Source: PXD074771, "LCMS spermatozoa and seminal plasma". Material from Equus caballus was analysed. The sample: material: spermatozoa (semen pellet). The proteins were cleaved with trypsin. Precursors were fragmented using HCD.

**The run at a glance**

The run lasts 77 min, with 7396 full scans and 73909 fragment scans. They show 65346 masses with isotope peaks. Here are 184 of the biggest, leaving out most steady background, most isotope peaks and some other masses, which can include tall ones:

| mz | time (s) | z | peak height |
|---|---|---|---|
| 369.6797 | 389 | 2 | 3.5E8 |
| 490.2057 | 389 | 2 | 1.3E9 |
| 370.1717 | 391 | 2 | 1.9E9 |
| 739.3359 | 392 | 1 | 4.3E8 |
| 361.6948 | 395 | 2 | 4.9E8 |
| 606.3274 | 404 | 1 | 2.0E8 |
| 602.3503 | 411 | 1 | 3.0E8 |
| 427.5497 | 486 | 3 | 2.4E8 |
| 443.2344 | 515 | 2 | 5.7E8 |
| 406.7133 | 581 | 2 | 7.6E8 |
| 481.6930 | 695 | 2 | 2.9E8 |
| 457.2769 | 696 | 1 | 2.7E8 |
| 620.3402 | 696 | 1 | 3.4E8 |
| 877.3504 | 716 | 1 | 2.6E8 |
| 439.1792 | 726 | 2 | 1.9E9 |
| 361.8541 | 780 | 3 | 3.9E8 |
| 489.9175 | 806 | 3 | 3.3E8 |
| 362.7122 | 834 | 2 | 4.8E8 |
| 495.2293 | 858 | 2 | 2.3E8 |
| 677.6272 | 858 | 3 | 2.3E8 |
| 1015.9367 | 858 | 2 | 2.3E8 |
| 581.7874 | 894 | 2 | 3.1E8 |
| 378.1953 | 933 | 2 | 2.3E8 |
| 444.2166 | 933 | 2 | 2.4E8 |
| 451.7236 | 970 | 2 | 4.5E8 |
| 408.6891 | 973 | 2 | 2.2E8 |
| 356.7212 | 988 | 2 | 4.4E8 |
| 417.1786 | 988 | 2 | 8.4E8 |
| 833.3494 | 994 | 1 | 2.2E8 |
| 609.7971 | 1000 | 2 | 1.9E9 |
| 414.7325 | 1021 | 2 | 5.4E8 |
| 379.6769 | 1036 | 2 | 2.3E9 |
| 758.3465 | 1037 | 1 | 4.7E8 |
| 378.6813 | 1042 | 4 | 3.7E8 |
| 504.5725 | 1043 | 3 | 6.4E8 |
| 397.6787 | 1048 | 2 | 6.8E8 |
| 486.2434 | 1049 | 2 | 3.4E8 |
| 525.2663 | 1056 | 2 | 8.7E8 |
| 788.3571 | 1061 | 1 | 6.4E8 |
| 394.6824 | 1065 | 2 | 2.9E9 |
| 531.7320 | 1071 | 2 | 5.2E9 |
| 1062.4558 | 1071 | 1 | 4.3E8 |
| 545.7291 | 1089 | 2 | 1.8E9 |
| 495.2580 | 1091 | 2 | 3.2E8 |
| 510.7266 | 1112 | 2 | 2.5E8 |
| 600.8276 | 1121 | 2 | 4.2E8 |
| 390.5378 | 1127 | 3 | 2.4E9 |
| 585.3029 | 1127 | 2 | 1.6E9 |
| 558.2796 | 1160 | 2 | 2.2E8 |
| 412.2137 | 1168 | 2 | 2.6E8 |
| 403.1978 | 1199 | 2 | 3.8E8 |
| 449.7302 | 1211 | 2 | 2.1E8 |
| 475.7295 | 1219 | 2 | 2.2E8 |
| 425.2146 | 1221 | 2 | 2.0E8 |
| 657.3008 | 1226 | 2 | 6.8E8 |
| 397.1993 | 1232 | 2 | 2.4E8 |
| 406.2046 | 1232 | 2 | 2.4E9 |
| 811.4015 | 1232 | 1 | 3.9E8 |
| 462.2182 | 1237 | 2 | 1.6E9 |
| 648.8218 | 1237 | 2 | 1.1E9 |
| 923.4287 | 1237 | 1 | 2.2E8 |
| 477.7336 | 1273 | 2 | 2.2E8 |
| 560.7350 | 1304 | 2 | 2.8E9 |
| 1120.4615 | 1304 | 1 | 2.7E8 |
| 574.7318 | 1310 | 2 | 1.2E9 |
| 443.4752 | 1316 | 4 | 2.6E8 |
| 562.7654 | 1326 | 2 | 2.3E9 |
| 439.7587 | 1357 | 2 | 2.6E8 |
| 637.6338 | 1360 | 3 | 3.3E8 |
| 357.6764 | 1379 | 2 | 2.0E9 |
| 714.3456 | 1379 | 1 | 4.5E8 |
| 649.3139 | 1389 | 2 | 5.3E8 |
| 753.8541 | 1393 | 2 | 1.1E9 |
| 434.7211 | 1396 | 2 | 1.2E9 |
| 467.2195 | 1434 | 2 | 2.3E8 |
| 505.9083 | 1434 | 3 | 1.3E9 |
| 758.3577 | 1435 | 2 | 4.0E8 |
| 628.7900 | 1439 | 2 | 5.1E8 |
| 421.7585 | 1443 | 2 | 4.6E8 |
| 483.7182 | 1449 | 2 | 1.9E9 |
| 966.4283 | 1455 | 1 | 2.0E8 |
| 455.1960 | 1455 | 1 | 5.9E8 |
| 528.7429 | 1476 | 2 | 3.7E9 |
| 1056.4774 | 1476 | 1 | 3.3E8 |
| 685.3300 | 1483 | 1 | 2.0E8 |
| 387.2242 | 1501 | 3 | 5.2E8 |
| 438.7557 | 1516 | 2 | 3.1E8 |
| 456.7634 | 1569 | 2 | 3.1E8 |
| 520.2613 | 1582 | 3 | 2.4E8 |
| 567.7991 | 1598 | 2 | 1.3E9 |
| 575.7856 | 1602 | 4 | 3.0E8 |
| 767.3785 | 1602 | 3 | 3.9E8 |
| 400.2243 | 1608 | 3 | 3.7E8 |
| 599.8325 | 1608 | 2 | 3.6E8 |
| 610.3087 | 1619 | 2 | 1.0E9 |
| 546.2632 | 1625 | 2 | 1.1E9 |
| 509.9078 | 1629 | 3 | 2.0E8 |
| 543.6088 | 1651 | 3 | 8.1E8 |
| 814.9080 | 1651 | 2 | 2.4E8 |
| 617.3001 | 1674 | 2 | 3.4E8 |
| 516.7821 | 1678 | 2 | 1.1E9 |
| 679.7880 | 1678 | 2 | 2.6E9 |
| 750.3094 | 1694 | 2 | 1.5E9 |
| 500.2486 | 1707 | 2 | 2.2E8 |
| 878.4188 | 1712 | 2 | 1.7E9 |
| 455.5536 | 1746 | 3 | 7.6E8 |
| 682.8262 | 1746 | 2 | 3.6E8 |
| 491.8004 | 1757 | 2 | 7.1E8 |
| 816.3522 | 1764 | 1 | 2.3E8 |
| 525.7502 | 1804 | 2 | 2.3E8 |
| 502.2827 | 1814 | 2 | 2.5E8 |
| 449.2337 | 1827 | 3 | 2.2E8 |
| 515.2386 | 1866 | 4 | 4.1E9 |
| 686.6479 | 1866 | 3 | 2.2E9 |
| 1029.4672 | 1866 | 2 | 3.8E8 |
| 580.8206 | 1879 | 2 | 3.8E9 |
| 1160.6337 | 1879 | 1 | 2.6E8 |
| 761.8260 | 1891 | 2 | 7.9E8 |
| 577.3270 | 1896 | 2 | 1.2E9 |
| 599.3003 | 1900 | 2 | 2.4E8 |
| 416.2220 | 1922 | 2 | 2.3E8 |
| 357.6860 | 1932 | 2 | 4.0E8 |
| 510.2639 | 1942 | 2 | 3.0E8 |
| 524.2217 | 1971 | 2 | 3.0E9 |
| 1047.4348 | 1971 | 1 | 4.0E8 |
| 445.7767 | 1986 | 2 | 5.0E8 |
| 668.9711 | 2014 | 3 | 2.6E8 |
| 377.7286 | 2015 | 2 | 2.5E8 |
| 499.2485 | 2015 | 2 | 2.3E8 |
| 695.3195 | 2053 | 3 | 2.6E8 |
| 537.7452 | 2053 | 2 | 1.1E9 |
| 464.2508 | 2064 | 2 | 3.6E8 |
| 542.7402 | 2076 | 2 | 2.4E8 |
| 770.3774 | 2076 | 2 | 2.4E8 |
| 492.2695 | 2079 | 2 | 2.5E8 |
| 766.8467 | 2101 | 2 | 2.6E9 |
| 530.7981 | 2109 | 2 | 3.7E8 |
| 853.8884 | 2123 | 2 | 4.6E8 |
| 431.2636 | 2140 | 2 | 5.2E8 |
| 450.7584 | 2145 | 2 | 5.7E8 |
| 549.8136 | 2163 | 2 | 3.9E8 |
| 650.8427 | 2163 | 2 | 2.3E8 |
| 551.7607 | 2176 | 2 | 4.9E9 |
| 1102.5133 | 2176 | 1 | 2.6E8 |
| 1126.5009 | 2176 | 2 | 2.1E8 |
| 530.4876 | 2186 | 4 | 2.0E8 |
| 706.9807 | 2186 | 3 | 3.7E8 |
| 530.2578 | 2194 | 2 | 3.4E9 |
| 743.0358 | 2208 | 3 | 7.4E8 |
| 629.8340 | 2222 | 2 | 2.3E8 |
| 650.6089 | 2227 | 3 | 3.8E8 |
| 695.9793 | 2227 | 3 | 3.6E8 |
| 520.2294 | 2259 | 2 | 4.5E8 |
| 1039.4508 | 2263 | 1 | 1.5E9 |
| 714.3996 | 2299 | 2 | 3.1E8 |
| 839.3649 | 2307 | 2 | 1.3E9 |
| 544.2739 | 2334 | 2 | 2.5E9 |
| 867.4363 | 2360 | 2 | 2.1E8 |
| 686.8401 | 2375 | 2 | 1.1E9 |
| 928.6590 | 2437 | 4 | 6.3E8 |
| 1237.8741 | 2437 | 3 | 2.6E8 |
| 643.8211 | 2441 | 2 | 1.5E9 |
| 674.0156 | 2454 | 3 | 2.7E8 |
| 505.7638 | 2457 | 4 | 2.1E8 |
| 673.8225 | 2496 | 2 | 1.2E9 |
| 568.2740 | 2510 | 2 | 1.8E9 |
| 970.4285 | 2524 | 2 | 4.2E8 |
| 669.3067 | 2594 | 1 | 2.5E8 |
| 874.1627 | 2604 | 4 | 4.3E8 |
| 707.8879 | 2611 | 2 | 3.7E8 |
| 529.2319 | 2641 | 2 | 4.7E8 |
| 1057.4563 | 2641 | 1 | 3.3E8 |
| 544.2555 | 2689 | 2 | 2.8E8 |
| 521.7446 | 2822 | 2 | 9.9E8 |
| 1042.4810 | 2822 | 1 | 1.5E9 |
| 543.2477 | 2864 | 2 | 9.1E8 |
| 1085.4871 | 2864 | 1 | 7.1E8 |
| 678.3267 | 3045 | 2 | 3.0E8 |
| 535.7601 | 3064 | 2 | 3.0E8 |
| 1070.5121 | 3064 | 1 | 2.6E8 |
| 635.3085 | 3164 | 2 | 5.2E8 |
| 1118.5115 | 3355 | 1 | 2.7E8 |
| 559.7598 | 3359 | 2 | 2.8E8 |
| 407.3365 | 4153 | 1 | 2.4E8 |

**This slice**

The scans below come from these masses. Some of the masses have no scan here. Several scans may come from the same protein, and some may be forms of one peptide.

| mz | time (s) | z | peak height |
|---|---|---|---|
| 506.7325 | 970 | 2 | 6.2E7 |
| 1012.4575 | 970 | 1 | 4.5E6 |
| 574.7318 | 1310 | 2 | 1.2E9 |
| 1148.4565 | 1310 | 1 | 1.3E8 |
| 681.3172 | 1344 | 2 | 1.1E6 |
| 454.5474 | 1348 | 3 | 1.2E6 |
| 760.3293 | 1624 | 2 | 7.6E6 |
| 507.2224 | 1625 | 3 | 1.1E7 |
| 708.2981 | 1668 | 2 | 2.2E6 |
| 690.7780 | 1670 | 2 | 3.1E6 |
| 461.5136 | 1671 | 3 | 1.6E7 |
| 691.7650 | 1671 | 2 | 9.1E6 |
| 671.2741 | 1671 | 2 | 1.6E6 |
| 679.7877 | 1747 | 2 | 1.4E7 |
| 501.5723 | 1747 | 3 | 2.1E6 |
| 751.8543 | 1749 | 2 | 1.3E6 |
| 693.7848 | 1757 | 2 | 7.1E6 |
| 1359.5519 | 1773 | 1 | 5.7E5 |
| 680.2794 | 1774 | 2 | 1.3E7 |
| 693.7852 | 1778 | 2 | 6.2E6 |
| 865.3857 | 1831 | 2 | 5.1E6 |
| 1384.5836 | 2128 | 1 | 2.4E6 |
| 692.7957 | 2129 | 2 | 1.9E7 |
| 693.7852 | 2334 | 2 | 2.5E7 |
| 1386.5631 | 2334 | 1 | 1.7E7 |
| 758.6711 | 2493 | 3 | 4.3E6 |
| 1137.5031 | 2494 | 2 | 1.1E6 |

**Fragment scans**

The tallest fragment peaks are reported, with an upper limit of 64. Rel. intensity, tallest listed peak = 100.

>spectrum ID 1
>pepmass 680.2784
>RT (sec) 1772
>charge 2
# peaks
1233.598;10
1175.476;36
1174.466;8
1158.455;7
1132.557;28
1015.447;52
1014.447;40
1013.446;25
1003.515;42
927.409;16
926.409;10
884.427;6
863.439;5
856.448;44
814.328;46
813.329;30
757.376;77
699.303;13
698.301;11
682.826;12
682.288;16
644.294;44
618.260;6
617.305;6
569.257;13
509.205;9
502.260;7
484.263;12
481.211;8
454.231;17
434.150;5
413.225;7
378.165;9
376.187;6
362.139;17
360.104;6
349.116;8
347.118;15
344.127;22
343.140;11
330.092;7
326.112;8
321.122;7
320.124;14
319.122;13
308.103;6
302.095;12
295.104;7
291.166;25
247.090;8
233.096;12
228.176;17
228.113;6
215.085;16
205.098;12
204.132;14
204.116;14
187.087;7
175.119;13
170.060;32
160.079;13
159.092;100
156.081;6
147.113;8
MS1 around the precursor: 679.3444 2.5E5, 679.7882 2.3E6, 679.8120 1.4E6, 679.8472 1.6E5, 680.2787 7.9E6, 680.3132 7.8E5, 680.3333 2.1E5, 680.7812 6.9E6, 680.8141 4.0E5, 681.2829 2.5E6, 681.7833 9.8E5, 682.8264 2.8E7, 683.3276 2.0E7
Peak labels:
mz,ion
147.113,y1
204.132,y2
291.166,y3
454.231,y4
569.257,y5
698.301,y6
813.329,y7
926.409,y8
1013.446,y9
347.118,b2
434.150,b3
319.122,a2
360.104,int N[Deamidated]ED
159.092,Imm-W
Peptide matches: {"WC[Carbamidomethyl]SLN[Deamidated]EDYSGK": "confident, 99%"}
From: Fibronectin type-II domain-containing protein (A0A3Q2I719)

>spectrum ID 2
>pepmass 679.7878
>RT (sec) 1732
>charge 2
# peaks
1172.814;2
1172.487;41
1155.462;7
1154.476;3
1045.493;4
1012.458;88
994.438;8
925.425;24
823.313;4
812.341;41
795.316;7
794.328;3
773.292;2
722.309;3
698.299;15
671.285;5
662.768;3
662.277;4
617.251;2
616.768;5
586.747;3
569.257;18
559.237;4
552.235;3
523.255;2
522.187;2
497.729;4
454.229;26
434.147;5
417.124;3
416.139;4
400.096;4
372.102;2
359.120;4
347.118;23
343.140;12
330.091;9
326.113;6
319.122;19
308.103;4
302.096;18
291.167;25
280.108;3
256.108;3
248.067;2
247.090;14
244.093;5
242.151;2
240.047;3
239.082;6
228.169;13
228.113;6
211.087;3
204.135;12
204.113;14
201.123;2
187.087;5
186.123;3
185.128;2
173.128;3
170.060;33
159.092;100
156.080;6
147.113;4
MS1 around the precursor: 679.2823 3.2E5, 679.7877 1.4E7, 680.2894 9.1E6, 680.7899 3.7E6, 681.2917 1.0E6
Against scan 1, this peptide measures about 0.98 Da lighter. Shared peaks include scan 1's b2, b3, y1, y2, y3, y4, y5 and y6. Shifted by that mass: scan 1's y7 to 812.341, y8 to 925.425, y9 to 1012.458.
Peak labels:
mz,ion
147.113,y1
204.135,y2
291.167,y3
454.229,y4
569.257,y5
698.299,y6
812.341,y7
925.425,y8
1012.458,y9
1172.487,y10
586.747,y10++
347.118,b2
434.147,b3
186.123,y2-H2O
552.235,y5-NH3
794.328,y7-H2O
795.316,y7-NH3
994.438,y9-H2O
497.729,y9-H2O++
1154.476,y10-H2O
416.139,b3-H2O
773.292,b6-NH3
319.122,a2
173.128,int SL-CO
201.123,int SL
244.093,int NE
359.120,int NED
522.187,int NEDY
159.092,Imm-W
Peptide matches: {"WC[Carbamidomethyl]SLNEDYSGK": "confident, 99%"}
From: Fibronectin type-II domain-containing protein (A0A3Q2I719)

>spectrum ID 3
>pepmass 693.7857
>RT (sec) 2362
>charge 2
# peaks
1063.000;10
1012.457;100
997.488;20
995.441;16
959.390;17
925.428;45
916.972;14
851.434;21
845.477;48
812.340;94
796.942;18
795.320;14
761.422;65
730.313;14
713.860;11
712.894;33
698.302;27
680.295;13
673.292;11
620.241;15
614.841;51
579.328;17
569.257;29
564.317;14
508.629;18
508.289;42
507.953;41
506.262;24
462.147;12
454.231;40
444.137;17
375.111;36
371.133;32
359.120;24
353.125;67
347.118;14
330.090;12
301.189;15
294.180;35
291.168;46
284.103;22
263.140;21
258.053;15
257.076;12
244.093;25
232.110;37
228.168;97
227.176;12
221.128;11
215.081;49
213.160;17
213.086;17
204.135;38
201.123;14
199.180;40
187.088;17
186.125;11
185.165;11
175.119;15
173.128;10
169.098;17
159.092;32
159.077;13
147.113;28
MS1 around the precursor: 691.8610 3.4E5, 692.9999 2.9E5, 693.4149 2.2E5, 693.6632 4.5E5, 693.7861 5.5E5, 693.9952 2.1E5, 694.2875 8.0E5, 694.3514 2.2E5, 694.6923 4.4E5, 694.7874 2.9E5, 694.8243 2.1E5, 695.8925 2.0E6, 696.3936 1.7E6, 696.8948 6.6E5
Compared with scan 2, this peptide measures about 28.00 Da heavier. The peaks in common include scan 2's y2, y3, y4, y5, y6, y7, y8 and y9. Moved by the same mass: scan 2's b2 to 375.111, b3 to 462.147.
Peak labels:
mz,ion
147.113,y1
204.135,y2
291.168,y3
454.231,y4
569.257,y5
698.302,y6
812.340,y7
925.428,y8
1012.457,y9
215.081,b1
375.111,b2
462.147,b3
186.125,y2-H2O
680.295,y6-H2O
795.320,y7-NH3
995.441,y9-NH3
444.137,b3-H2O
187.088,a1
347.118,a2
359.120,int NED
159.092,Imm-W
Peptide matches: {"[Formyl]-WC[Carbamidomethyl]SLNEDYSGK": "probable, 90%"}
From: Fibronectin type-II domain-containing protein (A0A3Q2I719)

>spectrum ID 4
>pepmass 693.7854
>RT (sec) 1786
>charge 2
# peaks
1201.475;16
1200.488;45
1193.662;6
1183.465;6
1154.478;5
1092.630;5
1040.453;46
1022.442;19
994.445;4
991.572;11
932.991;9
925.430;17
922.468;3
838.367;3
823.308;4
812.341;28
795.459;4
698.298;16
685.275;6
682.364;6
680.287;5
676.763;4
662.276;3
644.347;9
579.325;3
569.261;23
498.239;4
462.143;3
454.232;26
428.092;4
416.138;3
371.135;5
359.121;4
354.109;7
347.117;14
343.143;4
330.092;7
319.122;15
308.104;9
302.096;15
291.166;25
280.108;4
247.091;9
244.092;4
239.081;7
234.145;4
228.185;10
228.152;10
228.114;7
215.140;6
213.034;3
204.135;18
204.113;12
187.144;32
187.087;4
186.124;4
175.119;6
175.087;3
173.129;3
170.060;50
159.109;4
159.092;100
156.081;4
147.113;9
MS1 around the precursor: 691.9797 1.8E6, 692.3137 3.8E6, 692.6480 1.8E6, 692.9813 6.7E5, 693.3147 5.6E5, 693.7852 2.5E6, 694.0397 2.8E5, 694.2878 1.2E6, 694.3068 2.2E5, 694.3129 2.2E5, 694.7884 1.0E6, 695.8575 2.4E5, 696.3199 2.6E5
The same precursor as scan 3, but 10 min earlier. A modification may sit on another residue here, which would move the fragments between the two sites. Recurring here: that scan's y1, y2, y3, y4, y5, y6, y7 and y8.
Peak labels:
mz,ion
147.113,y1
204.135,y2
291.166,y3
454.232,y4
569.261,y5
698.298,y6
812.341,y7
925.430,y8
1040.453,y9
1200.488,y10
347.117,b2
462.143,b3
186.124,y2-H2O
680.287,y6-H2O
1022.442,y9-H2O
1183.465,y10-NH3
319.122,a2
685.275,precursor-NH3++
244.092,int NE
359.121,int NED
159.092,Imm-W
Peptide matches: {"WC[Carbamidomethyl]S[Formyl]LNEDYSGK": "probable, 90%"}
From: Fibronectin type-II domain-containing protein (A0A3Q2I719)

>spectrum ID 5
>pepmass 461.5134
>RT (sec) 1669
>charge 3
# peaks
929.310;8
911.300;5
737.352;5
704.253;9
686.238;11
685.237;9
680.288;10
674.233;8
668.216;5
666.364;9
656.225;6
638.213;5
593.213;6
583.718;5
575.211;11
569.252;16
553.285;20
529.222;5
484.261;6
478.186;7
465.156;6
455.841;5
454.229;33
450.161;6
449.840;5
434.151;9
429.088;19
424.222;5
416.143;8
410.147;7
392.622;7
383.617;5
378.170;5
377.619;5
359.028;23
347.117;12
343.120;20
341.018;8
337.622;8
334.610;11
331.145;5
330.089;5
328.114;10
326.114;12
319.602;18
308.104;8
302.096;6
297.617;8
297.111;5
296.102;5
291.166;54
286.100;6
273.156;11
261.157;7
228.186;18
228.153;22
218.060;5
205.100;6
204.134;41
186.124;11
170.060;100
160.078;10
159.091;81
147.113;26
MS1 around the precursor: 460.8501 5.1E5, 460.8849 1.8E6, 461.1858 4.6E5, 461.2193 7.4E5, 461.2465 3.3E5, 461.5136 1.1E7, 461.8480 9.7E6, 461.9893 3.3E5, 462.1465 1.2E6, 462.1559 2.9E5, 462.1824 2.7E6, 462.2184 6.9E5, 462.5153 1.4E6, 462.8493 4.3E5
Compared with scan 2, the neutral mass is about 23.96 Da heavier. The peaks in common include scan 2's b2, b3, y1, y2, y3 and y4. Moved by the same mass: scan 2's y5 to 593.213.
Peak labels:
mz,ion
147.113,y1
204.134,y2
291.166,y3
454.229,y4
593.213,y5
297.111,y5++
347.117,b2
434.151,b3
929.310,b7
186.124,y2-H2O
273.156,y3-H2O
704.253,y6-H2O
416.143,b3-H2O
529.222,b4-H2O
911.300,b7-H2O
455.841,precursor-NH3+++
159.091,Imm-W
Peptide matches: {"WC[Carbamidomethyl]SLNEDYSGK with an aluminium ion in place of three protons (+23.958 Da); the site is not settled": "probable, 90%"}
From: Fibronectin type-II domain-containing protein (A0A3Q2I719)

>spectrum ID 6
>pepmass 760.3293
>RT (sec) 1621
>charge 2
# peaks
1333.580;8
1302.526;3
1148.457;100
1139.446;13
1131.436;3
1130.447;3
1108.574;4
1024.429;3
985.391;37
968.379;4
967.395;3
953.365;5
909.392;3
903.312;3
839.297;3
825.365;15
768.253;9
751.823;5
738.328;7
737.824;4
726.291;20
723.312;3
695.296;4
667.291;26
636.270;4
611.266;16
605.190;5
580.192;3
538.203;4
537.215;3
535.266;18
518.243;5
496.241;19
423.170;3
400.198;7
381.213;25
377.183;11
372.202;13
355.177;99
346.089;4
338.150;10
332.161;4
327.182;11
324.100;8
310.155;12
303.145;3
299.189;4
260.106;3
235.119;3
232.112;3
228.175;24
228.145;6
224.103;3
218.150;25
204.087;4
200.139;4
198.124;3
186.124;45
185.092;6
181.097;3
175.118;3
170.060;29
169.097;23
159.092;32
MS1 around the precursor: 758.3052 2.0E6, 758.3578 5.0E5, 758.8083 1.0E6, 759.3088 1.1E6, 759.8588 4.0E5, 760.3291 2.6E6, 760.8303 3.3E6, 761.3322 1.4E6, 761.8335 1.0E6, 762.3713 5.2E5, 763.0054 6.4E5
Peak labels:
mz,ion
218.150,y2
381.213,y3
496.241,y4
611.266,y5
726.291,y6
825.365,y7
985.391,y8
1148.457,y9
1333.580,y10
667.291,y10++
372.202,b2
535.266,b3
695.296,b4
909.392,b6
1024.429,b7
1139.446,b8
1302.526,b9
200.139,y2-H2O
967.395,y8-H2O
968.379,y8-NH3
1130.447,y9-H2O
1131.436,y9-NH3
355.177,b2-NH3
518.243,b3-NH3
751.823,precursor-NH3++
232.112,int C[Carbamidomethyl]V-CO
260.106,int C[Carbamidomethyl]V
324.100,int YC[Carbamidomethyl]
346.089,int DDD
423.170,int YC[Carbamidomethyl]V
159.092,Imm-W
Peptide matches: {"WK[Carbamidomethyl]YC[Carbamidomethyl]VDDDYAK": "probable, 90%"}
From: Fibronectin type-II domain-containing protein (A0A3Q2I719)

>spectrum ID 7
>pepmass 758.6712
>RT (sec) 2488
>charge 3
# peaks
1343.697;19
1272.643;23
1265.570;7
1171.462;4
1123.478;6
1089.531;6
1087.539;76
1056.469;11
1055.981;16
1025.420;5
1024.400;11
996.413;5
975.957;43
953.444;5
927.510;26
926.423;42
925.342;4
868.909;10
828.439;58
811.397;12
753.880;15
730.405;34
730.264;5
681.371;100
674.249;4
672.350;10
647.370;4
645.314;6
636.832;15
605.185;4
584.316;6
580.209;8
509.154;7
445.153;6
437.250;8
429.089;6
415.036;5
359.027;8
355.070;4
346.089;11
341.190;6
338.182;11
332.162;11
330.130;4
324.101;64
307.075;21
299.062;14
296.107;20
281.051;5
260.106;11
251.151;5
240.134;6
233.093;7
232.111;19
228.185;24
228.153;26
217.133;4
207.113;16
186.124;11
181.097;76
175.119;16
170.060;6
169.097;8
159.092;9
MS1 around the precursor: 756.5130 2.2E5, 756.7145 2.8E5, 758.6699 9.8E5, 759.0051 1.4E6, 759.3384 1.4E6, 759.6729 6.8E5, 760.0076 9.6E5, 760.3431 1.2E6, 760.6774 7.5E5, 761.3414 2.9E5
Peak labels:
mz,ion
175.119,y1
338.182,y2
437.250,y3
584.316,y4
681.371,y5
341.190,y5++
828.439,y6
927.510,y7
1087.539,y8
636.832,y9++
1343.697,y10
672.350,y10++
753.880,y11++
811.397,y12++
868.909,y13++
926.423,y14++
975.957,y15++
324.101,b2
674.249,b10++
296.107,a2
232.111,int C[Carbamidomethyl]V-CO
260.106,int C[Carbamidomethyl]V
330.130,int VDD
346.089,int DDD
445.153,int VDDD
509.154,int DDDY
Peptide matches: {"YC[Carbamidomethyl]VDDDYAK[Carbamidomethyl]C[Carbamidomethyl]VFPFVYR": "probable, 90%"}
From: Fibronectin type-II domain-containing protein (A0A3Q2I719)

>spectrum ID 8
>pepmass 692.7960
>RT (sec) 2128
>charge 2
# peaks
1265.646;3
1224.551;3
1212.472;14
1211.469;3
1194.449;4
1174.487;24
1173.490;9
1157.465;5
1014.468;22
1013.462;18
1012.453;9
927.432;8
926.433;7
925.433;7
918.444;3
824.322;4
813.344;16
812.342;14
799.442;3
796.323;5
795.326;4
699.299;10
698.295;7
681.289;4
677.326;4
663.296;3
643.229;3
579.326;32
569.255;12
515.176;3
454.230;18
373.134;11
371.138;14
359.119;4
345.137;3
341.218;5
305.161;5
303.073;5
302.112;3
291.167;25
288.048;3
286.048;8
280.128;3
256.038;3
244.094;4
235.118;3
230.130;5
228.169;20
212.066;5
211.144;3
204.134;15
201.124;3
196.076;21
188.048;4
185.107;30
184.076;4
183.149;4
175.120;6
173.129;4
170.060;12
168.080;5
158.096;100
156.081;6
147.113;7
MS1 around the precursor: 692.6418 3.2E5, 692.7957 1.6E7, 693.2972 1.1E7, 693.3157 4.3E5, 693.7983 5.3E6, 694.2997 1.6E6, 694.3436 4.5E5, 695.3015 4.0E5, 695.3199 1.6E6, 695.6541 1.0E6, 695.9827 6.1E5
Against scan 2, this peptide measures about 26.02 Da heavier. Recurring here: scan 2's y2, y3, y4, y5, y6, y7, y8 and y9. Shifted by that mass: scan 2's b2 to 373.134.
Peak labels:
mz,ion
147.113,y1
204.134,y2
291.167,y3
454.230,y4
569.255,y5
698.295,y6
812.342,y7
925.433,y8
1012.453,y9
373.134,b2
795.326,y7-NH3
185.107,a1
345.137,a2
359.119,int NED
926.433,y8 isotope
927.432,y8 2nd isotope
Peptide matches: {"[Delta:H(2)C(2)]-WC[Carbamidomethyl]SLNEDYSGK": "probable, 90%"}
From: Fibronectin type-II domain-containing protein (A0A3Q2I719)

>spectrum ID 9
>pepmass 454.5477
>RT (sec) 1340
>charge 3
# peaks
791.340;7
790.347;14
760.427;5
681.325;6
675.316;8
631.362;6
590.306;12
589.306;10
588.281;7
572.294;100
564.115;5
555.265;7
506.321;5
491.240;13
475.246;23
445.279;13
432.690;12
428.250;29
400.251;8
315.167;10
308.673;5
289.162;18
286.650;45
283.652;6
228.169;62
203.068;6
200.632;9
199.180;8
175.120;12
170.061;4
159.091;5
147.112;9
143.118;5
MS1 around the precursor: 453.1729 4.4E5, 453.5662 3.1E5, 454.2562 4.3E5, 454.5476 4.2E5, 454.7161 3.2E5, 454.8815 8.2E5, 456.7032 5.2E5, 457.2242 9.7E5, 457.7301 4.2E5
Peak labels:
mz,ion
175.120,y1
289.162,y2
475.246,y3
572.294,y4
286.650,y4++
315.167,b3
428.250,b4
588.281,b5
675.316,b6
790.347,b7
555.265,y4-NH3
203.068,int SD
159.091,Imm-W
Peptide matches: {"KGEIC[Carbamidomethyl]SDPWNR": "confident, 99%"}
From: Beta-defensin-like domain-containing protein (LOC100629426, A0A3Q2I2K9)

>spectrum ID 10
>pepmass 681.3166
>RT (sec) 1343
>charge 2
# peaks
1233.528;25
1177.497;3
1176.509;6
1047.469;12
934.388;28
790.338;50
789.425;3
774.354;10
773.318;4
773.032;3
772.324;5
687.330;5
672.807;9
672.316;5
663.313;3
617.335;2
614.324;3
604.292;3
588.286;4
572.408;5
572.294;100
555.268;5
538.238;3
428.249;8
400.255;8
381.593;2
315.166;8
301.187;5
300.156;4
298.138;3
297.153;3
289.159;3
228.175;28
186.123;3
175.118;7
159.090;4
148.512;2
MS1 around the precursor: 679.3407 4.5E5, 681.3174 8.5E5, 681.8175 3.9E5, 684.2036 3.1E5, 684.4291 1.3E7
The same neutral mass as scan 9, at another charge and at about the same time. Recurring here: scan 9's b3, b4, b5, b7, y1, y2 and y4.
Peak labels:
mz,ion
175.118,y1
289.159,y2
572.294,y4
687.330,y5
774.354,y6
934.388,y7
1047.469,y8
1176.509,y9
1233.528,y10
186.123,b2
315.166,b3
428.249,b4
588.286,b5
790.338,b7
555.268,y4-NH3
297.153,b3-H2O
298.138,b3-NH3
772.324,b7-H2O
773.318,b7-NH3
400.255,a4
672.316,precursor-H2O++
672.807,precursor-NH3++
300.156,int GEI
159.090,Imm-W
Peptide matches: {"KGEIC[Carbamidomethyl]SDPWNR": "confident, 99%"}
From: Beta-defensin-like domain-containing protein (LOC100629426, A0A3Q2I2K9)

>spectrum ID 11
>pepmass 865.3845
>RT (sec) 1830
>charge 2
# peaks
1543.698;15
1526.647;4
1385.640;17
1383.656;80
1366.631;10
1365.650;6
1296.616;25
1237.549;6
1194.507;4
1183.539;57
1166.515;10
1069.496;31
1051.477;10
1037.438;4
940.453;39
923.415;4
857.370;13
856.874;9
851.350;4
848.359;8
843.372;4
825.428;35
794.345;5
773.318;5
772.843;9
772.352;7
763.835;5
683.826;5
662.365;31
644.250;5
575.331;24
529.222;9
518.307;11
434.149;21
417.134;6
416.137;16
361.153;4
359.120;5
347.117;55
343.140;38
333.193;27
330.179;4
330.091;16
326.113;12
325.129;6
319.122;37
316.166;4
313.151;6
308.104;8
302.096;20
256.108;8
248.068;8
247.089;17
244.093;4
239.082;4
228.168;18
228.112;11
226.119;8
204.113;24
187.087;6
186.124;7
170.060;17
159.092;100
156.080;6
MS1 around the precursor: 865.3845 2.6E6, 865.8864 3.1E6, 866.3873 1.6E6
Against scan 2, this peptide measures about 371.19 Da heavier. Shared peaks include that scan's b2 and b3. Moved by the same mass: scan 2's y1 to 518.307 (y3 here), y2 to 575.331 (y4 here), y3 to 662.365 (y5 here), y4 to 825.428 (y6 here), y5 to 940.453 (y7 here).
Peak labels:
mz,ion
333.193,y2
518.307,y3
575.331,y4
662.365,y5
825.428,y6
940.453,y7
1069.496,y8
1183.539,y9
1296.616,y10
1383.656,y11
1543.698,y12
772.352,y12++
347.117,b2
434.149,b3
316.166,y2-NH3
1051.477,y8-H2O
1166.515,y9-NH3
1365.650,y11-H2O
1366.631,y11-NH3
683.826,y11-NH3++
1526.647,y12-NH3
763.835,y12-NH3++
416.137,b3-H2O
529.222,b4-H2O
644.250,b5-NH3
319.122,a2
856.874,precursor-NH3++
244.093,int NE
330.179,int SGK[Carbamidomethyl]
359.120,int NED
361.153,int C[Carbamidomethyl]SL
159.092,Imm-W
857.370,precursor-NH3++ isotope
Peptide matches: {"WC[Carbamidomethyl]SLNEDYSGK[Carbamidomethyl]WK": "probable, 90%"}
From: Fibronectin type-II domain-containing protein (A0A3Q2I719)

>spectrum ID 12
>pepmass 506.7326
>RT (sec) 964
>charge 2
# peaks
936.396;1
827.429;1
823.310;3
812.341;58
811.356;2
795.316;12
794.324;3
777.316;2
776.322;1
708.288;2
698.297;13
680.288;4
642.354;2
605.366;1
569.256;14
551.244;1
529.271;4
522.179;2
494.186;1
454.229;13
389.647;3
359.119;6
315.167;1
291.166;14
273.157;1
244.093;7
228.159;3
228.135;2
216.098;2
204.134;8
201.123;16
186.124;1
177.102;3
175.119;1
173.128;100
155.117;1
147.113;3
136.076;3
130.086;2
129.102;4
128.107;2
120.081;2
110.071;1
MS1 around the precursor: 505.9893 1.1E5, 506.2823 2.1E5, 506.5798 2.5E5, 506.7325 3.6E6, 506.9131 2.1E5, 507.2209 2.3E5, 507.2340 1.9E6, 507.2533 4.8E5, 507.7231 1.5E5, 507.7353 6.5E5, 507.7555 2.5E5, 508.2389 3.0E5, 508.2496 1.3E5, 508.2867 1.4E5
Relative to scan 2, this peptide measures about 346.11 Da lighter. Shared peaks include that scan's y1, y2, y3, y4, y5, y6 and y7.
Peak labels:
mz,ion
147.113,y1
204.134,y2
291.166,y3
454.229,y4
569.256,y5
698.297,y6
812.341,y7
201.123,b2
315.167,b3
129.102,y1-H2O
130.086,y1-NH3
186.124,y2-H2O
273.157,y3-H2O
551.244,y5-H2O
680.288,y6-H2O
794.324,y7-H2O
795.316,y7-NH3
173.128,a2
216.098,int NE-CO
228.135,int LN
244.093,int NE
359.119,int NED
522.179,int NEDY
136.076,Imm-Y
Peptide matches: {"SLNEDYSGK": "confident, 99%"}
From: Fibronectin type-II domain-containing protein (A0A3Q2I719)

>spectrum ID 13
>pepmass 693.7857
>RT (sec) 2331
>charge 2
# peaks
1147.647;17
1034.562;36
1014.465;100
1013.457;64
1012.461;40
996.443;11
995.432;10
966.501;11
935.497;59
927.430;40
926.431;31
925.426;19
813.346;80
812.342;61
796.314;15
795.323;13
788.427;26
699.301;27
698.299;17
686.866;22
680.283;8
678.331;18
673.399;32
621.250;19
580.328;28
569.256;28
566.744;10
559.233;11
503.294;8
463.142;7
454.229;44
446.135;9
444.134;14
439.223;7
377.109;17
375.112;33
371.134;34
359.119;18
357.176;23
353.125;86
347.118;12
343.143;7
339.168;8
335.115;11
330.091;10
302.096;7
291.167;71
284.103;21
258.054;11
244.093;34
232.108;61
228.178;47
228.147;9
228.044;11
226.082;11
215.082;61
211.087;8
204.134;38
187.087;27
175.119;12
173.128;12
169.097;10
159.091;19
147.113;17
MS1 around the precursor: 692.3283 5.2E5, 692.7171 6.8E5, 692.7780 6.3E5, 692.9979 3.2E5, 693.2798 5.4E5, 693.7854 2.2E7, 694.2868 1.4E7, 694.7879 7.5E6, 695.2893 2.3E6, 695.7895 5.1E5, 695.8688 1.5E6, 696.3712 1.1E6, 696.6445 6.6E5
The same precursor as scan 3. Recurring here: scan 3's y2, y3, y4, y5, y6, y7, y8 and y9.
Peak labels:
mz,ion
147.113,y1
204.134,y2
291.167,y3
454.229,y4
569.256,y5
698.299,y6
812.342,y7
925.426,y8
1012.461,y9
215.082,b1
375.112,b2
680.283,y6-H2O
795.323,y7-NH3
995.432,y9-NH3
444.134,b3-H2O
187.087,a1
347.118,a2
339.168,int LNE-H2O
357.176,int LNE
359.119,int NED
159.091,Imm-W
996.443,y9-NH3 isotope
Peptide matches: {"[Formyl]-WC[Carbamidomethyl]SLNEDYSGK": "probable, 90%"}
From: Fibronectin type-II domain-containing protein (A0A3Q2I719)

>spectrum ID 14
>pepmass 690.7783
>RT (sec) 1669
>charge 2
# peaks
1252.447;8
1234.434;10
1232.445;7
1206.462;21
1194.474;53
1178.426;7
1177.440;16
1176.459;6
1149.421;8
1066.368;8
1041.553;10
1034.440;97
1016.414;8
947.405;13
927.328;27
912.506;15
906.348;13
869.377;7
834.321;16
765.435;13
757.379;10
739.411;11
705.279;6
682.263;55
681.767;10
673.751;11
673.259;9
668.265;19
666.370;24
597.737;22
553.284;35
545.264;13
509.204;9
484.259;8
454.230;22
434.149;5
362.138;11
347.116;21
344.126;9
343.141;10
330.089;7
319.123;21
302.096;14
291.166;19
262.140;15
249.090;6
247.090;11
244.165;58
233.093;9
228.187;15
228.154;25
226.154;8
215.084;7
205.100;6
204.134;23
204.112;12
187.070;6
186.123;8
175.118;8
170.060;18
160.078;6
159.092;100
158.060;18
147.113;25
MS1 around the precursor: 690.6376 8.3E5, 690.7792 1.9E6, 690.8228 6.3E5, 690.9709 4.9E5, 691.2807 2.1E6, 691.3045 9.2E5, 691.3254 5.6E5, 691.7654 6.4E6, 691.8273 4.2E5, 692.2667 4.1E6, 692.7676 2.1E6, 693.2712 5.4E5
Relative to scan 2, this peptide measures about 21.98 Da heavier. The peaks in common include scan 2's b2, b3, y1, y2, y3 and y4. Shifted by that mass, divided by the ion's charge: that scan's y7 to 834.321, y8 to 947.405, y9 to 1034.440, y10 to 1194.474, y10++ to 597.737.
Peak labels:
mz,ion
147.113,y1
204.134,y2
291.166,y3
454.230,y4
834.321,y7
947.405,y8
1034.440,y9
1194.474,y10
597.737,y10++
347.116,b2
434.149,b3
927.328,b7
1234.434,b10
186.123,y2-H2O
509.204,y9-NH3++
1176.459,y10-H2O
319.123,a2
681.767,precursor-H2O++
682.263,precursor-NH3++
159.092,Imm-W
Peptide matches: {"WC[Carbamidomethyl]SLNEDYSGK with a sodium ion in place of a proton (+21.982 Da); the site is not settled": "probable, 90%"}
From: Fibronectin type-II domain-containing protein (A0A3Q2I719)

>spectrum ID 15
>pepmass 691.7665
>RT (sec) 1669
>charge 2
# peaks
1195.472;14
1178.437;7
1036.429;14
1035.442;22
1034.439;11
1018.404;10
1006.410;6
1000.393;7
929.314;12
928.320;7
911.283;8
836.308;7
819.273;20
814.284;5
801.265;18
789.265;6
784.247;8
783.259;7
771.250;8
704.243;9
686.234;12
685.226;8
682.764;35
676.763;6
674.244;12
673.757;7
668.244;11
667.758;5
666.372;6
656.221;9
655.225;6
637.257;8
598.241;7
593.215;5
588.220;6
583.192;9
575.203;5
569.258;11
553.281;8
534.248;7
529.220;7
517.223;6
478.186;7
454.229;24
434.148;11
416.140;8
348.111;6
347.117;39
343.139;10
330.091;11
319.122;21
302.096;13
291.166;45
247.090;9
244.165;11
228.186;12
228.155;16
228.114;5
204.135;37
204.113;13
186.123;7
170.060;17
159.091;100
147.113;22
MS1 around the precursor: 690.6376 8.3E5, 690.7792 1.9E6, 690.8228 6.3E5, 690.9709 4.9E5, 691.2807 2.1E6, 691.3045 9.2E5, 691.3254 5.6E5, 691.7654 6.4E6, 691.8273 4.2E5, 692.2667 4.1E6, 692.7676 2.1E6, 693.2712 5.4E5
Same neutral mass as scan 5, in a different charge state and at about the same time. A modification may sit on another residue here, which would move the fragments between the two sites. Shared peaks include that scan's b2, b3, b7, y1, y2, y3 and y4.
Peak labels:
mz,ion
147.113,y1
204.135,y2
291.166,y3
454.229,y4
569.258,y5
836.308,y7
1036.429,y9
347.117,b2
434.148,b3
814.284,b6
929.314,b7
186.123,y2-H2O
704.243,y6-H2O
819.273,y7-NH3
1018.404,y9-H2O
1178.437,y10-H2O
416.140,b3-H2O
529.220,b4-H2O
911.283,b7-H2O
319.122,a2
682.764,precursor-H2O++
159.091,Imm-W
Peptide matches: {"WC[Carbamidomethyl]SLNEDYSGK with an aluminium ion in place of three protons (+23.958 Da); the site is not settled": "probable, 90%"}
From: Fibronectin type-II domain-containing protein (A0A3Q2I719)

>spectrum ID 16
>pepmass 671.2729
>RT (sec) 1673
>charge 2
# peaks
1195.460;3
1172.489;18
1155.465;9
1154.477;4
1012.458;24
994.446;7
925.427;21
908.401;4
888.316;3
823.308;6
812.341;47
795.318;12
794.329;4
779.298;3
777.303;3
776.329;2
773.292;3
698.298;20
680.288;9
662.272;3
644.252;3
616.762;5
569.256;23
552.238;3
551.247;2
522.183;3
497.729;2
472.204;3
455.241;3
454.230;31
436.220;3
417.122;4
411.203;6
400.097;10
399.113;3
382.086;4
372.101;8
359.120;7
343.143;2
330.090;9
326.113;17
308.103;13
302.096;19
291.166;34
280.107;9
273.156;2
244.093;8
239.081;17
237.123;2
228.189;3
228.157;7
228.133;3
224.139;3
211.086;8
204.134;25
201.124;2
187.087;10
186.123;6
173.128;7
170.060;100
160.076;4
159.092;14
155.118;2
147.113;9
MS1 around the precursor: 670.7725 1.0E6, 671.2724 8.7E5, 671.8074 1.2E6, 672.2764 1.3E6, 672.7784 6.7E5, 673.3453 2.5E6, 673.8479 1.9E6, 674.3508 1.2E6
Peak labels: -
Peptide matches: none found

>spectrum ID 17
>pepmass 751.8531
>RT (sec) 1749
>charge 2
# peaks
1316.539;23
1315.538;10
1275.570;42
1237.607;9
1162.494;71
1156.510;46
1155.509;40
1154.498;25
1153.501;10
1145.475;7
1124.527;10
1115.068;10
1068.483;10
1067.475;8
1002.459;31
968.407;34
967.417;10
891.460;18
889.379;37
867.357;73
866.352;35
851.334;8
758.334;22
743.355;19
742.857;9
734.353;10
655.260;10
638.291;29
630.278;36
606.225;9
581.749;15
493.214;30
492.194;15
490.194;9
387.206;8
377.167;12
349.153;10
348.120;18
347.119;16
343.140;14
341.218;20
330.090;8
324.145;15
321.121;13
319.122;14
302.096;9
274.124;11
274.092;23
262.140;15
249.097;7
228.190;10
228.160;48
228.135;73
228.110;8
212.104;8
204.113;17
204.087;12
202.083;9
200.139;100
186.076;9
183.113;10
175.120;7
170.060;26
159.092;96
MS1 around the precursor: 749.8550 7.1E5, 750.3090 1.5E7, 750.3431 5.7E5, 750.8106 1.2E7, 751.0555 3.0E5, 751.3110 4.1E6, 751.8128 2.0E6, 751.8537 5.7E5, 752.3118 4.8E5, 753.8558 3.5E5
Peak labels:
mz,ion
175.120,y1
493.214,y4
630.278,y5
758.334,y6
889.379,y7
1002.459,y8
1162.494,y9
581.749,y9++
1275.570,y10
638.291,y10++
228.135,b2
341.218,b3
1145.475,y9-NH3
200.139,a2
742.857,precursor-H2O++
743.355,precursor-NH3++
387.206,int IIC[Carbamidomethyl]
Peptide matches: {"NIIC[Carbamidomethyl]LMQHGTC[Carbamidomethyl]R": "confident, 99%"}
From: Beta-defensin-like domain-containing protein (LOC100629426, A0A3Q2I2K9)
Another precursor seems to contribute: WC[Carbamidomethyl]SVTPNYDDDK (2+), giving y2 262.140, b2 347.119, y3 377.167, y4 492.194, y5 655.260, y7 866.352, y10 1153.501

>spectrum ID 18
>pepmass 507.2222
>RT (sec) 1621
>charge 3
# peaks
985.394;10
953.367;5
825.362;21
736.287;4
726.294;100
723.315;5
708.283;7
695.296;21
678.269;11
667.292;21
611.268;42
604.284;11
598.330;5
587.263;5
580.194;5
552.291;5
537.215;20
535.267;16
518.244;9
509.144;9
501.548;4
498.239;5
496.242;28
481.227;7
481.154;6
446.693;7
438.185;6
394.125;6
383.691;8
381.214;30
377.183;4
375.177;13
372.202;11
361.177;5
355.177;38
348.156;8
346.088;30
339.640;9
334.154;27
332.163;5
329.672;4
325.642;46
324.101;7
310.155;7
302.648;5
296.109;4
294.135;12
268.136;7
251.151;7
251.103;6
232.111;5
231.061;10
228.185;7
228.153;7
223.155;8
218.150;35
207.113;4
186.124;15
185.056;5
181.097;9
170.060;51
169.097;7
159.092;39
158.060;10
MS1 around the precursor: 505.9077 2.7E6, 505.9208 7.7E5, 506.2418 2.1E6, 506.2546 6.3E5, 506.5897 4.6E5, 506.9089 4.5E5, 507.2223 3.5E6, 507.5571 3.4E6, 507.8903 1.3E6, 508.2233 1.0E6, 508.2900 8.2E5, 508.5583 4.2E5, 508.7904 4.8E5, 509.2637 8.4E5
The same neutral mass as scan 6, at another charge and at about the same time. Shared peaks include scan 6's y2, y3, y4, y5, y6, y7, y8 and y10++.
Peak labels:
mz,ion
218.150,y2
381.214,y3
496.242,y4
611.268,y5
726.294,y6
825.362,y7
985.394,y8
667.292,y10++
372.202,b2
535.267,b3
268.136,b3++
695.296,b4
348.156,b4++
708.283,y6-H2O
355.177,b2-NH3
518.244,b3-NH3
678.269,b4-NH3
339.640,b4-NH3++
446.693,b6-NH3++
501.548,precursor-NH3+++
231.061,int DD
296.109,int YC[Carbamidomethyl]-CO
324.101,int YC[Carbamidomethyl]
346.088,int DDD
394.125,int DDY
159.092,Imm-W
Peptide matches: {"WK[Carbamidomethyl]YC[Carbamidomethyl]VDDDYAK": "probable, 90%"}
From: Fibronectin type-II domain-containing protein (A0A3Q2I719)

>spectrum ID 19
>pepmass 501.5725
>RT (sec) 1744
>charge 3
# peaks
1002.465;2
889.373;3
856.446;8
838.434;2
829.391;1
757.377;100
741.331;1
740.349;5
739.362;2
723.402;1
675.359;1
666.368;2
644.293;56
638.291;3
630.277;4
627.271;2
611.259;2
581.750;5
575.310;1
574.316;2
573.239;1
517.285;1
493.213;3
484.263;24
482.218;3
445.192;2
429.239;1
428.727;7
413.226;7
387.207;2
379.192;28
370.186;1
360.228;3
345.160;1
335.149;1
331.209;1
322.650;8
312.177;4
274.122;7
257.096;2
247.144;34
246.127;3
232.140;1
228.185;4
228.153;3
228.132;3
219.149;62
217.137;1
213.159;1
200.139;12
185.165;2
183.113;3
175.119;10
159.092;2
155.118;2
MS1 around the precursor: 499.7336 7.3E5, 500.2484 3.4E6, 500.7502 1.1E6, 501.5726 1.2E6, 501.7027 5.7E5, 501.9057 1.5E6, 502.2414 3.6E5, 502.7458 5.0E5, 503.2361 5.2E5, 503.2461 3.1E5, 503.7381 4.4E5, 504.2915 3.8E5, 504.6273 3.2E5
The same neutral mass as scan 17, in a different charge state and at about the same time. Shared peaks include scan 17's b2, y1, y4, y5, y7, y8, y9++ and y10++.
Peak labels:
mz,ion
175.119,y1
335.149,y2
493.213,y4
630.277,y5
889.373,y7
445.192,y7++
1002.465,y8
581.750,y9++
638.291,y10++
228.132,b2
573.239,y9-NH3++
200.139,a2
Peptide matches: {"NIIC[Carbamidomethyl]LMQHGTC[Carbamidomethyl]R": "probable, 90%"}
From: Beta-defensin-like domain-containing protein (LOC100629426, A0A3Q2I2K9)

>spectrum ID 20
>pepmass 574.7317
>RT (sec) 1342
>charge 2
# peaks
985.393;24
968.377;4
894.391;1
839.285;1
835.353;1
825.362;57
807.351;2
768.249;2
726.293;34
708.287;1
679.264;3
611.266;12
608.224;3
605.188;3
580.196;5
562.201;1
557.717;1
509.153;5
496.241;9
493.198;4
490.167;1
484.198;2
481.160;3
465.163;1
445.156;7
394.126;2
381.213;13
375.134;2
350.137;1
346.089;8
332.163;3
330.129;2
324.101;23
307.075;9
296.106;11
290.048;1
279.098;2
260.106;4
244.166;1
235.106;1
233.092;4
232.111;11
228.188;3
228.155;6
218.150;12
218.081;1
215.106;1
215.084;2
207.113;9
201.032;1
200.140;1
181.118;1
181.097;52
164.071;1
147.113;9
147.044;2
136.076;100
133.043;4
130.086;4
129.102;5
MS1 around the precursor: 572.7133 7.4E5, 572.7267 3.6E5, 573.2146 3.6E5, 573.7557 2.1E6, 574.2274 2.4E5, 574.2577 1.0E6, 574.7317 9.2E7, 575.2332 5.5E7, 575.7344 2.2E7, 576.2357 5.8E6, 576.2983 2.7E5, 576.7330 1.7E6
Against scan 6, this peptide measures about 371.20 Da lighter. The peaks in common include that scan's y2, y3, y4, y5, y6, y7 and y8. Moved by the same mass: scan 6's b4 to 324.101 (b2 here), b8 to 768.249 (b6 here).
Peak labels:
mz,ion
147.113,y1
218.150,y2
381.213,y3
496.241,y4
611.266,y5
726.293,y6
825.362,y7
985.393,y8
493.198,y8++
324.101,b2
768.249,b6
129.102,y1-H2O
130.086,y1-NH3
200.140,y2-H2O
708.287,y6-H2O
807.351,y7-H2O
484.198,y8-H2O++
296.106,a2
207.113,int YA-CO
232.111,int C[Carbamidomethyl]V-CO
235.106,int YA
260.106,int C[Carbamidomethyl]V
279.098,int DY
330.129,int VDD
346.089,int DDD
350.137,int DYA
375.134,int C[Carbamidomethyl]VD
394.126,int DDY
445.156,int VDDD
465.163,int DDYA
509.153,int DDDY
133.043,Imm-C(cam)
136.076,Imm-Y
Peptide matches: {"YC[Carbamidomethyl]VDDDYAK": "confident, 99%"}
From: Fibronectin type-II domain-containing protein (A0A3Q2I719)

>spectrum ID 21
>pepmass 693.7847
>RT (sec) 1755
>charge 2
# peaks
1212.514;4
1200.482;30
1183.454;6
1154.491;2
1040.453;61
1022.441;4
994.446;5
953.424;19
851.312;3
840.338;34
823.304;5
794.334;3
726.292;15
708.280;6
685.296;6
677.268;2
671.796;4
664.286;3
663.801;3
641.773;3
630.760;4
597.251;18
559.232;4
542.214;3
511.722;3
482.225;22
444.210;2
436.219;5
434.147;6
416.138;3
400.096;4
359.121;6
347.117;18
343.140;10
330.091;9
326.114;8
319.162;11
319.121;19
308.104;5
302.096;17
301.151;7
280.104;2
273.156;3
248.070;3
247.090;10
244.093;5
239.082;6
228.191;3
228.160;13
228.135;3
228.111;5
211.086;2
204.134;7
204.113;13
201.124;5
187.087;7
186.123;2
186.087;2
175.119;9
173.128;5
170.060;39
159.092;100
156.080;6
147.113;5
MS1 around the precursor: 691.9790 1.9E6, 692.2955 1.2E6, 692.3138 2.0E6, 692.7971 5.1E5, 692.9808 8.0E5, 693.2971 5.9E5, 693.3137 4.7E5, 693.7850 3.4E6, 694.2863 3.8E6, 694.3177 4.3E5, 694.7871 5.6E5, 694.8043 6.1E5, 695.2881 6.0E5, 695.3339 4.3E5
Same precursor as scan 4. A modification may sit on another residue here, which would move the fragments between the two sites. Recurring here: that scan's b2, y1, y2, y9 and y10.
Peak labels:
mz,ion
147.113,y1
204.134,y2
319.162,y3
482.225,y4
597.251,y5
726.292,y6
840.338,y7
953.424,y8
1040.453,y9
1200.482,y10
347.117,b2
434.147,b3
186.123,y2-H2O
301.151,y3-H2O
708.280,y6-H2O
823.304,y7-NH3
1022.441,y9-H2O
511.722,y9-H2O++
416.138,b3-H2O
319.121,a2
173.128,int SL-CO
201.124,int SL
228.135,int LN
244.093,int NE
248.070,int C[Carbamidomethyl]S
359.121,int NED
444.210,int SLNE
159.092,Imm-W
Peptide matches: {"WC[Carbamidomethyl]SLNEDYS[Formyl]GK": "probable, 90%"}
From: Fibronectin type-II domain-containing protein (A0A3Q2I719)

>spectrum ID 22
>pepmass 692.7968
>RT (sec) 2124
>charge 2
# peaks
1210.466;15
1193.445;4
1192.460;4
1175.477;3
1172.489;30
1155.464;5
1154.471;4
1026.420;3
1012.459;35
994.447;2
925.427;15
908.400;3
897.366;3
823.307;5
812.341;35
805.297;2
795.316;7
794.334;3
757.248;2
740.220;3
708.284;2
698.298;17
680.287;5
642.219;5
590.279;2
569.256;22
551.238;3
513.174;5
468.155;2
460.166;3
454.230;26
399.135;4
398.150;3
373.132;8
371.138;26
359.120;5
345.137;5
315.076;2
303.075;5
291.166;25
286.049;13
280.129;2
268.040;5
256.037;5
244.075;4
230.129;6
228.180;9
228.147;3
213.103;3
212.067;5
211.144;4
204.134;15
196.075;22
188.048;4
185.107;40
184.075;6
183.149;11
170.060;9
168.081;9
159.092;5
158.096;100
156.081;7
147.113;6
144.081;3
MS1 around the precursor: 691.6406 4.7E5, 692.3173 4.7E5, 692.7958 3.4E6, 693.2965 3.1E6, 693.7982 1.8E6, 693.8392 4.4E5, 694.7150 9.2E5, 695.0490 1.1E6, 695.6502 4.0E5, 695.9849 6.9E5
Same precursor as scan 8 and at about the same time. Recurring here: that scan's y2, y3, y4, y5, y6, y7, y8 and y9.
Peak labels:
mz,ion
147.113,y1
204.134,y2
291.166,y3
454.230,y4
569.256,y5
698.298,y6
812.341,y7
925.427,y8
1012.459,y9
1172.489,y10
213.103,b1
373.132,b2
460.166,b3
680.287,y6-H2O
794.334,y7-H2O
795.316,y7-NH3
908.400,y8-NH3
994.447,y9-H2O
1154.471,y10-H2O
1155.464,y10-NH3
185.107,a1
345.137,a2
359.120,int NED
159.092,Imm-W
Peptide matches: {"[Delta:H(2)C(2)]-WC[Carbamidomethyl]SLNEDYSGK": "likely, 80%"}
From: Fibronectin type-II domain-containing protein (A0A3Q2I719), if the peptide is right

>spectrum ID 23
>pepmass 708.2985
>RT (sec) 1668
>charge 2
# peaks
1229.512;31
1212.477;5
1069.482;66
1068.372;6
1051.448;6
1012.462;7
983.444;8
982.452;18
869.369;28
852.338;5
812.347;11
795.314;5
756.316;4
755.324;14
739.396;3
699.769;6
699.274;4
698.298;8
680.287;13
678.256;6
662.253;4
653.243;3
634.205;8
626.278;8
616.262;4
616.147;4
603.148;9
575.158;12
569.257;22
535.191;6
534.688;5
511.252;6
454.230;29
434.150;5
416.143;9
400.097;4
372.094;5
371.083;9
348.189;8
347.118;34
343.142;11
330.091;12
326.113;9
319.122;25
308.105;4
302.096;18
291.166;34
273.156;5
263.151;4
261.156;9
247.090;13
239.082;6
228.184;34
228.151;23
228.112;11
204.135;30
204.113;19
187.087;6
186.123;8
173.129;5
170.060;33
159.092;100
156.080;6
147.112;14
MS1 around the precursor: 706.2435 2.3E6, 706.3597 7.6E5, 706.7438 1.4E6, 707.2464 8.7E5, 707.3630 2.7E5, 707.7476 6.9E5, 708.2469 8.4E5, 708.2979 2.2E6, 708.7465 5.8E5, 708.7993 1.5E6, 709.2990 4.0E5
Peak labels:
mz,ion
147.112,y1
204.135,y2
291.166,y3
454.230,y4
569.257,y5
755.324,y6
869.369,y7
982.452,y8
1069.482,y9
1229.512,y10
347.118,b2
434.150,b3
186.123,y2-H2O
273.156,y3-H2O
852.338,y7-NH3
416.143,b3-H2O
319.122,a2
159.092,Imm-W
Peptide matches: {"WC[Carbamidomethyl]SLNE[Carbamidomethyl]DYSGK": "unlikely, 30%", "WC[Carbamidomethyl]SLNED[Carbamidomethyl]YSGK": "unlikely, 20%", "WC[Carbamidomethyl]SLNEDYSGK[Carbamidomethyl]": "unlikely, 20%"}
These differ only in where the modification sits.
From: Fibronectin type-II domain-containing protein (A0A3Q2I719), if the peptide is right

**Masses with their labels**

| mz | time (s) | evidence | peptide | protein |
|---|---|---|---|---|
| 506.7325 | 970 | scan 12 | SLNEDYSGK | Fibronectin type-II domain-containing protein (A0A3Q2I719) |
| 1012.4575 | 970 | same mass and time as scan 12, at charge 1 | SLNEDYSGK | Fibronectin type-II domain-containing protein (A0A3Q2I719) |
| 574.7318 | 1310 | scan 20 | YC[Carbamidomethyl]VDDDYAK | Fibronectin type-II domain-containing protein (A0A3Q2I719) |
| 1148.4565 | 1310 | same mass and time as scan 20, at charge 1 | YC[Carbamidomethyl]VDDDYAK | Fibronectin type-II domain-containing protein (A0A3Q2I719) |
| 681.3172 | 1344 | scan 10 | KGEIC[Carbamidomethyl]SDPWNR | Beta-defensin-like domain-containing protein (A0A3Q2I2K9) |
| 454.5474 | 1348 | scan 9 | KGEIC[Carbamidomethyl]SDPWNR | Beta-defensin-like domain-containing protein (A0A3Q2I2K9) |
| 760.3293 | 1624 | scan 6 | WK[Carbamidomethyl]YC[Carbamidomethyl]VDDDYAK | Fibronectin type-II domain-containing protein (A0A3Q2I719) |
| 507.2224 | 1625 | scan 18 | WK[Carbamidomethyl]YC[Carbamidomethyl]VDDDYAK | Fibronectin type-II domain-containing protein (A0A3Q2I719) |
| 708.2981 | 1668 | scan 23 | WC[Carbamidomethyl]SLNE[Carbamidomethyl]DYSGK (only a guess) | Fibronectin type-II domain-containing protein (A0A3Q2I719), if the peptide is right |
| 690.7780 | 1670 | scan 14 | WC[Carbamidomethyl]SLNEDYSGK, carrying a sodium ion in place of a proton (+21.982 Da) at an undetermined site | Fibronectin type-II domain-containing protein (A0A3Q2I719) |
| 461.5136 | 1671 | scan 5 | WC[Carbamidomethyl]SLNEDYSGK + an aluminium ion in place of three protons (+23.958 Da) (site open) | Fibronectin type-II domain-containing protein (A0A3Q2I719) |
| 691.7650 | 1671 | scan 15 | WC[Carbamidomethyl]SLNEDYSGK plus an aluminium ion in place of three protons (+23.958 Da), site not determined | Fibronectin type-II domain-containing protein (A0A3Q2I719) |
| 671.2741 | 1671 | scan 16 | unknown | - |
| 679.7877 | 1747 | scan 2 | WC[Carbamidomethyl]SLNEDYSGK | Fibronectin type-II domain-containing protein (A0A3Q2I719) |
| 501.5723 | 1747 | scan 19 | NIIC[Carbamidomethyl]LMQHGTC[Carbamidomethyl]R | Beta-defensin-like domain-containing protein (A0A3Q2I2K9) |
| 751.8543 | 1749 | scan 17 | NIIC[Carbamidomethyl]LMQHGTC[Carbamidomethyl]R | Beta-defensin-like domain-containing protein (A0A3Q2I2K9) |
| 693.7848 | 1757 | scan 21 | WC[Carbamidomethyl]SLNEDYS[Formyl]GK | Fibronectin type-II domain-containing protein (A0A3Q2I719) |
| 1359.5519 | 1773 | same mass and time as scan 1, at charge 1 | WC[Carbamidomethyl]SLN[Deamidated]EDYSGK | Fibronectin type-II domain-containing protein (A0A3Q2I719) |
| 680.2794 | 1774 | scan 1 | WC[Carbamidomethyl]SLN[Deamidated]EDYSGK | Fibronectin type-II domain-containing protein (A0A3Q2I719) |
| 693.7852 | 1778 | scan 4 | WC[Carbamidomethyl]S[Formyl]LNEDYSGK | Fibronectin type-II domain-containing protein (A0A3Q2I719) |
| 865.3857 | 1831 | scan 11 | WC[Carbamidomethyl]SLNEDYSGK[Carbamidomethyl]WK | Fibronectin type-II domain-containing protein (A0A3Q2I719) |
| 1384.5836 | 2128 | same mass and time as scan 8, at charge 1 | [Delta:H(2)C(2)]-WC[Carbamidomethyl]SLNEDYSGK | Fibronectin type-II domain-containing protein (A0A3Q2I719) |
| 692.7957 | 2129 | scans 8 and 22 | [Delta:H(2)C(2)]-WC[Carbamidomethyl]SLNEDYSGK | Fibronectin type-II domain-containing protein (A0A3Q2I719) |
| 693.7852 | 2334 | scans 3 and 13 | [Formyl]-WC[Carbamidomethyl]SLNEDYSGK | Fibronectin type-II domain-containing protein (A0A3Q2I719) |
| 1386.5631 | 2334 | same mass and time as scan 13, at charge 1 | [Formyl]-WC[Carbamidomethyl]SLNEDYSGK | Fibronectin type-II domain-containing protein (A0A3Q2I719) |
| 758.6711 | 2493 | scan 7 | YC[Carbamidomethyl]VDDDYAK[Carbamidomethyl]C[Carbamidomethyl]VFPFVYR | Fibronectin type-II domain-containing protein (A0A3Q2I719) |
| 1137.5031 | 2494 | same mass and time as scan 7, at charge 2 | YC[Carbamidomethyl]VDDDYAK[Carbamidomethyl]C[Carbamidomethyl]VFPFVYR | Fibronectin type-II domain-containing protein (A0A3Q2I719) |

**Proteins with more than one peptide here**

- Scans 1, 2, 3, 4, 5, 6, 7, 8, 11, 12, 13, 14, 15, 18, 20 and 21: 6 peptides of Fibronectin type-II domain-containing protein (A0A3Q2I719). These scans cover residues 76-105 of its 139 residues. Scans 22 and 23 may belong here too.
- Scans 9, 10, 17 and 19: 2 peptides of Beta-defensin-like domain-containing protein (LOC100629426, A0A3Q2I2K9). These scans cover residues 27-38 and 48-58 of its 80 residues.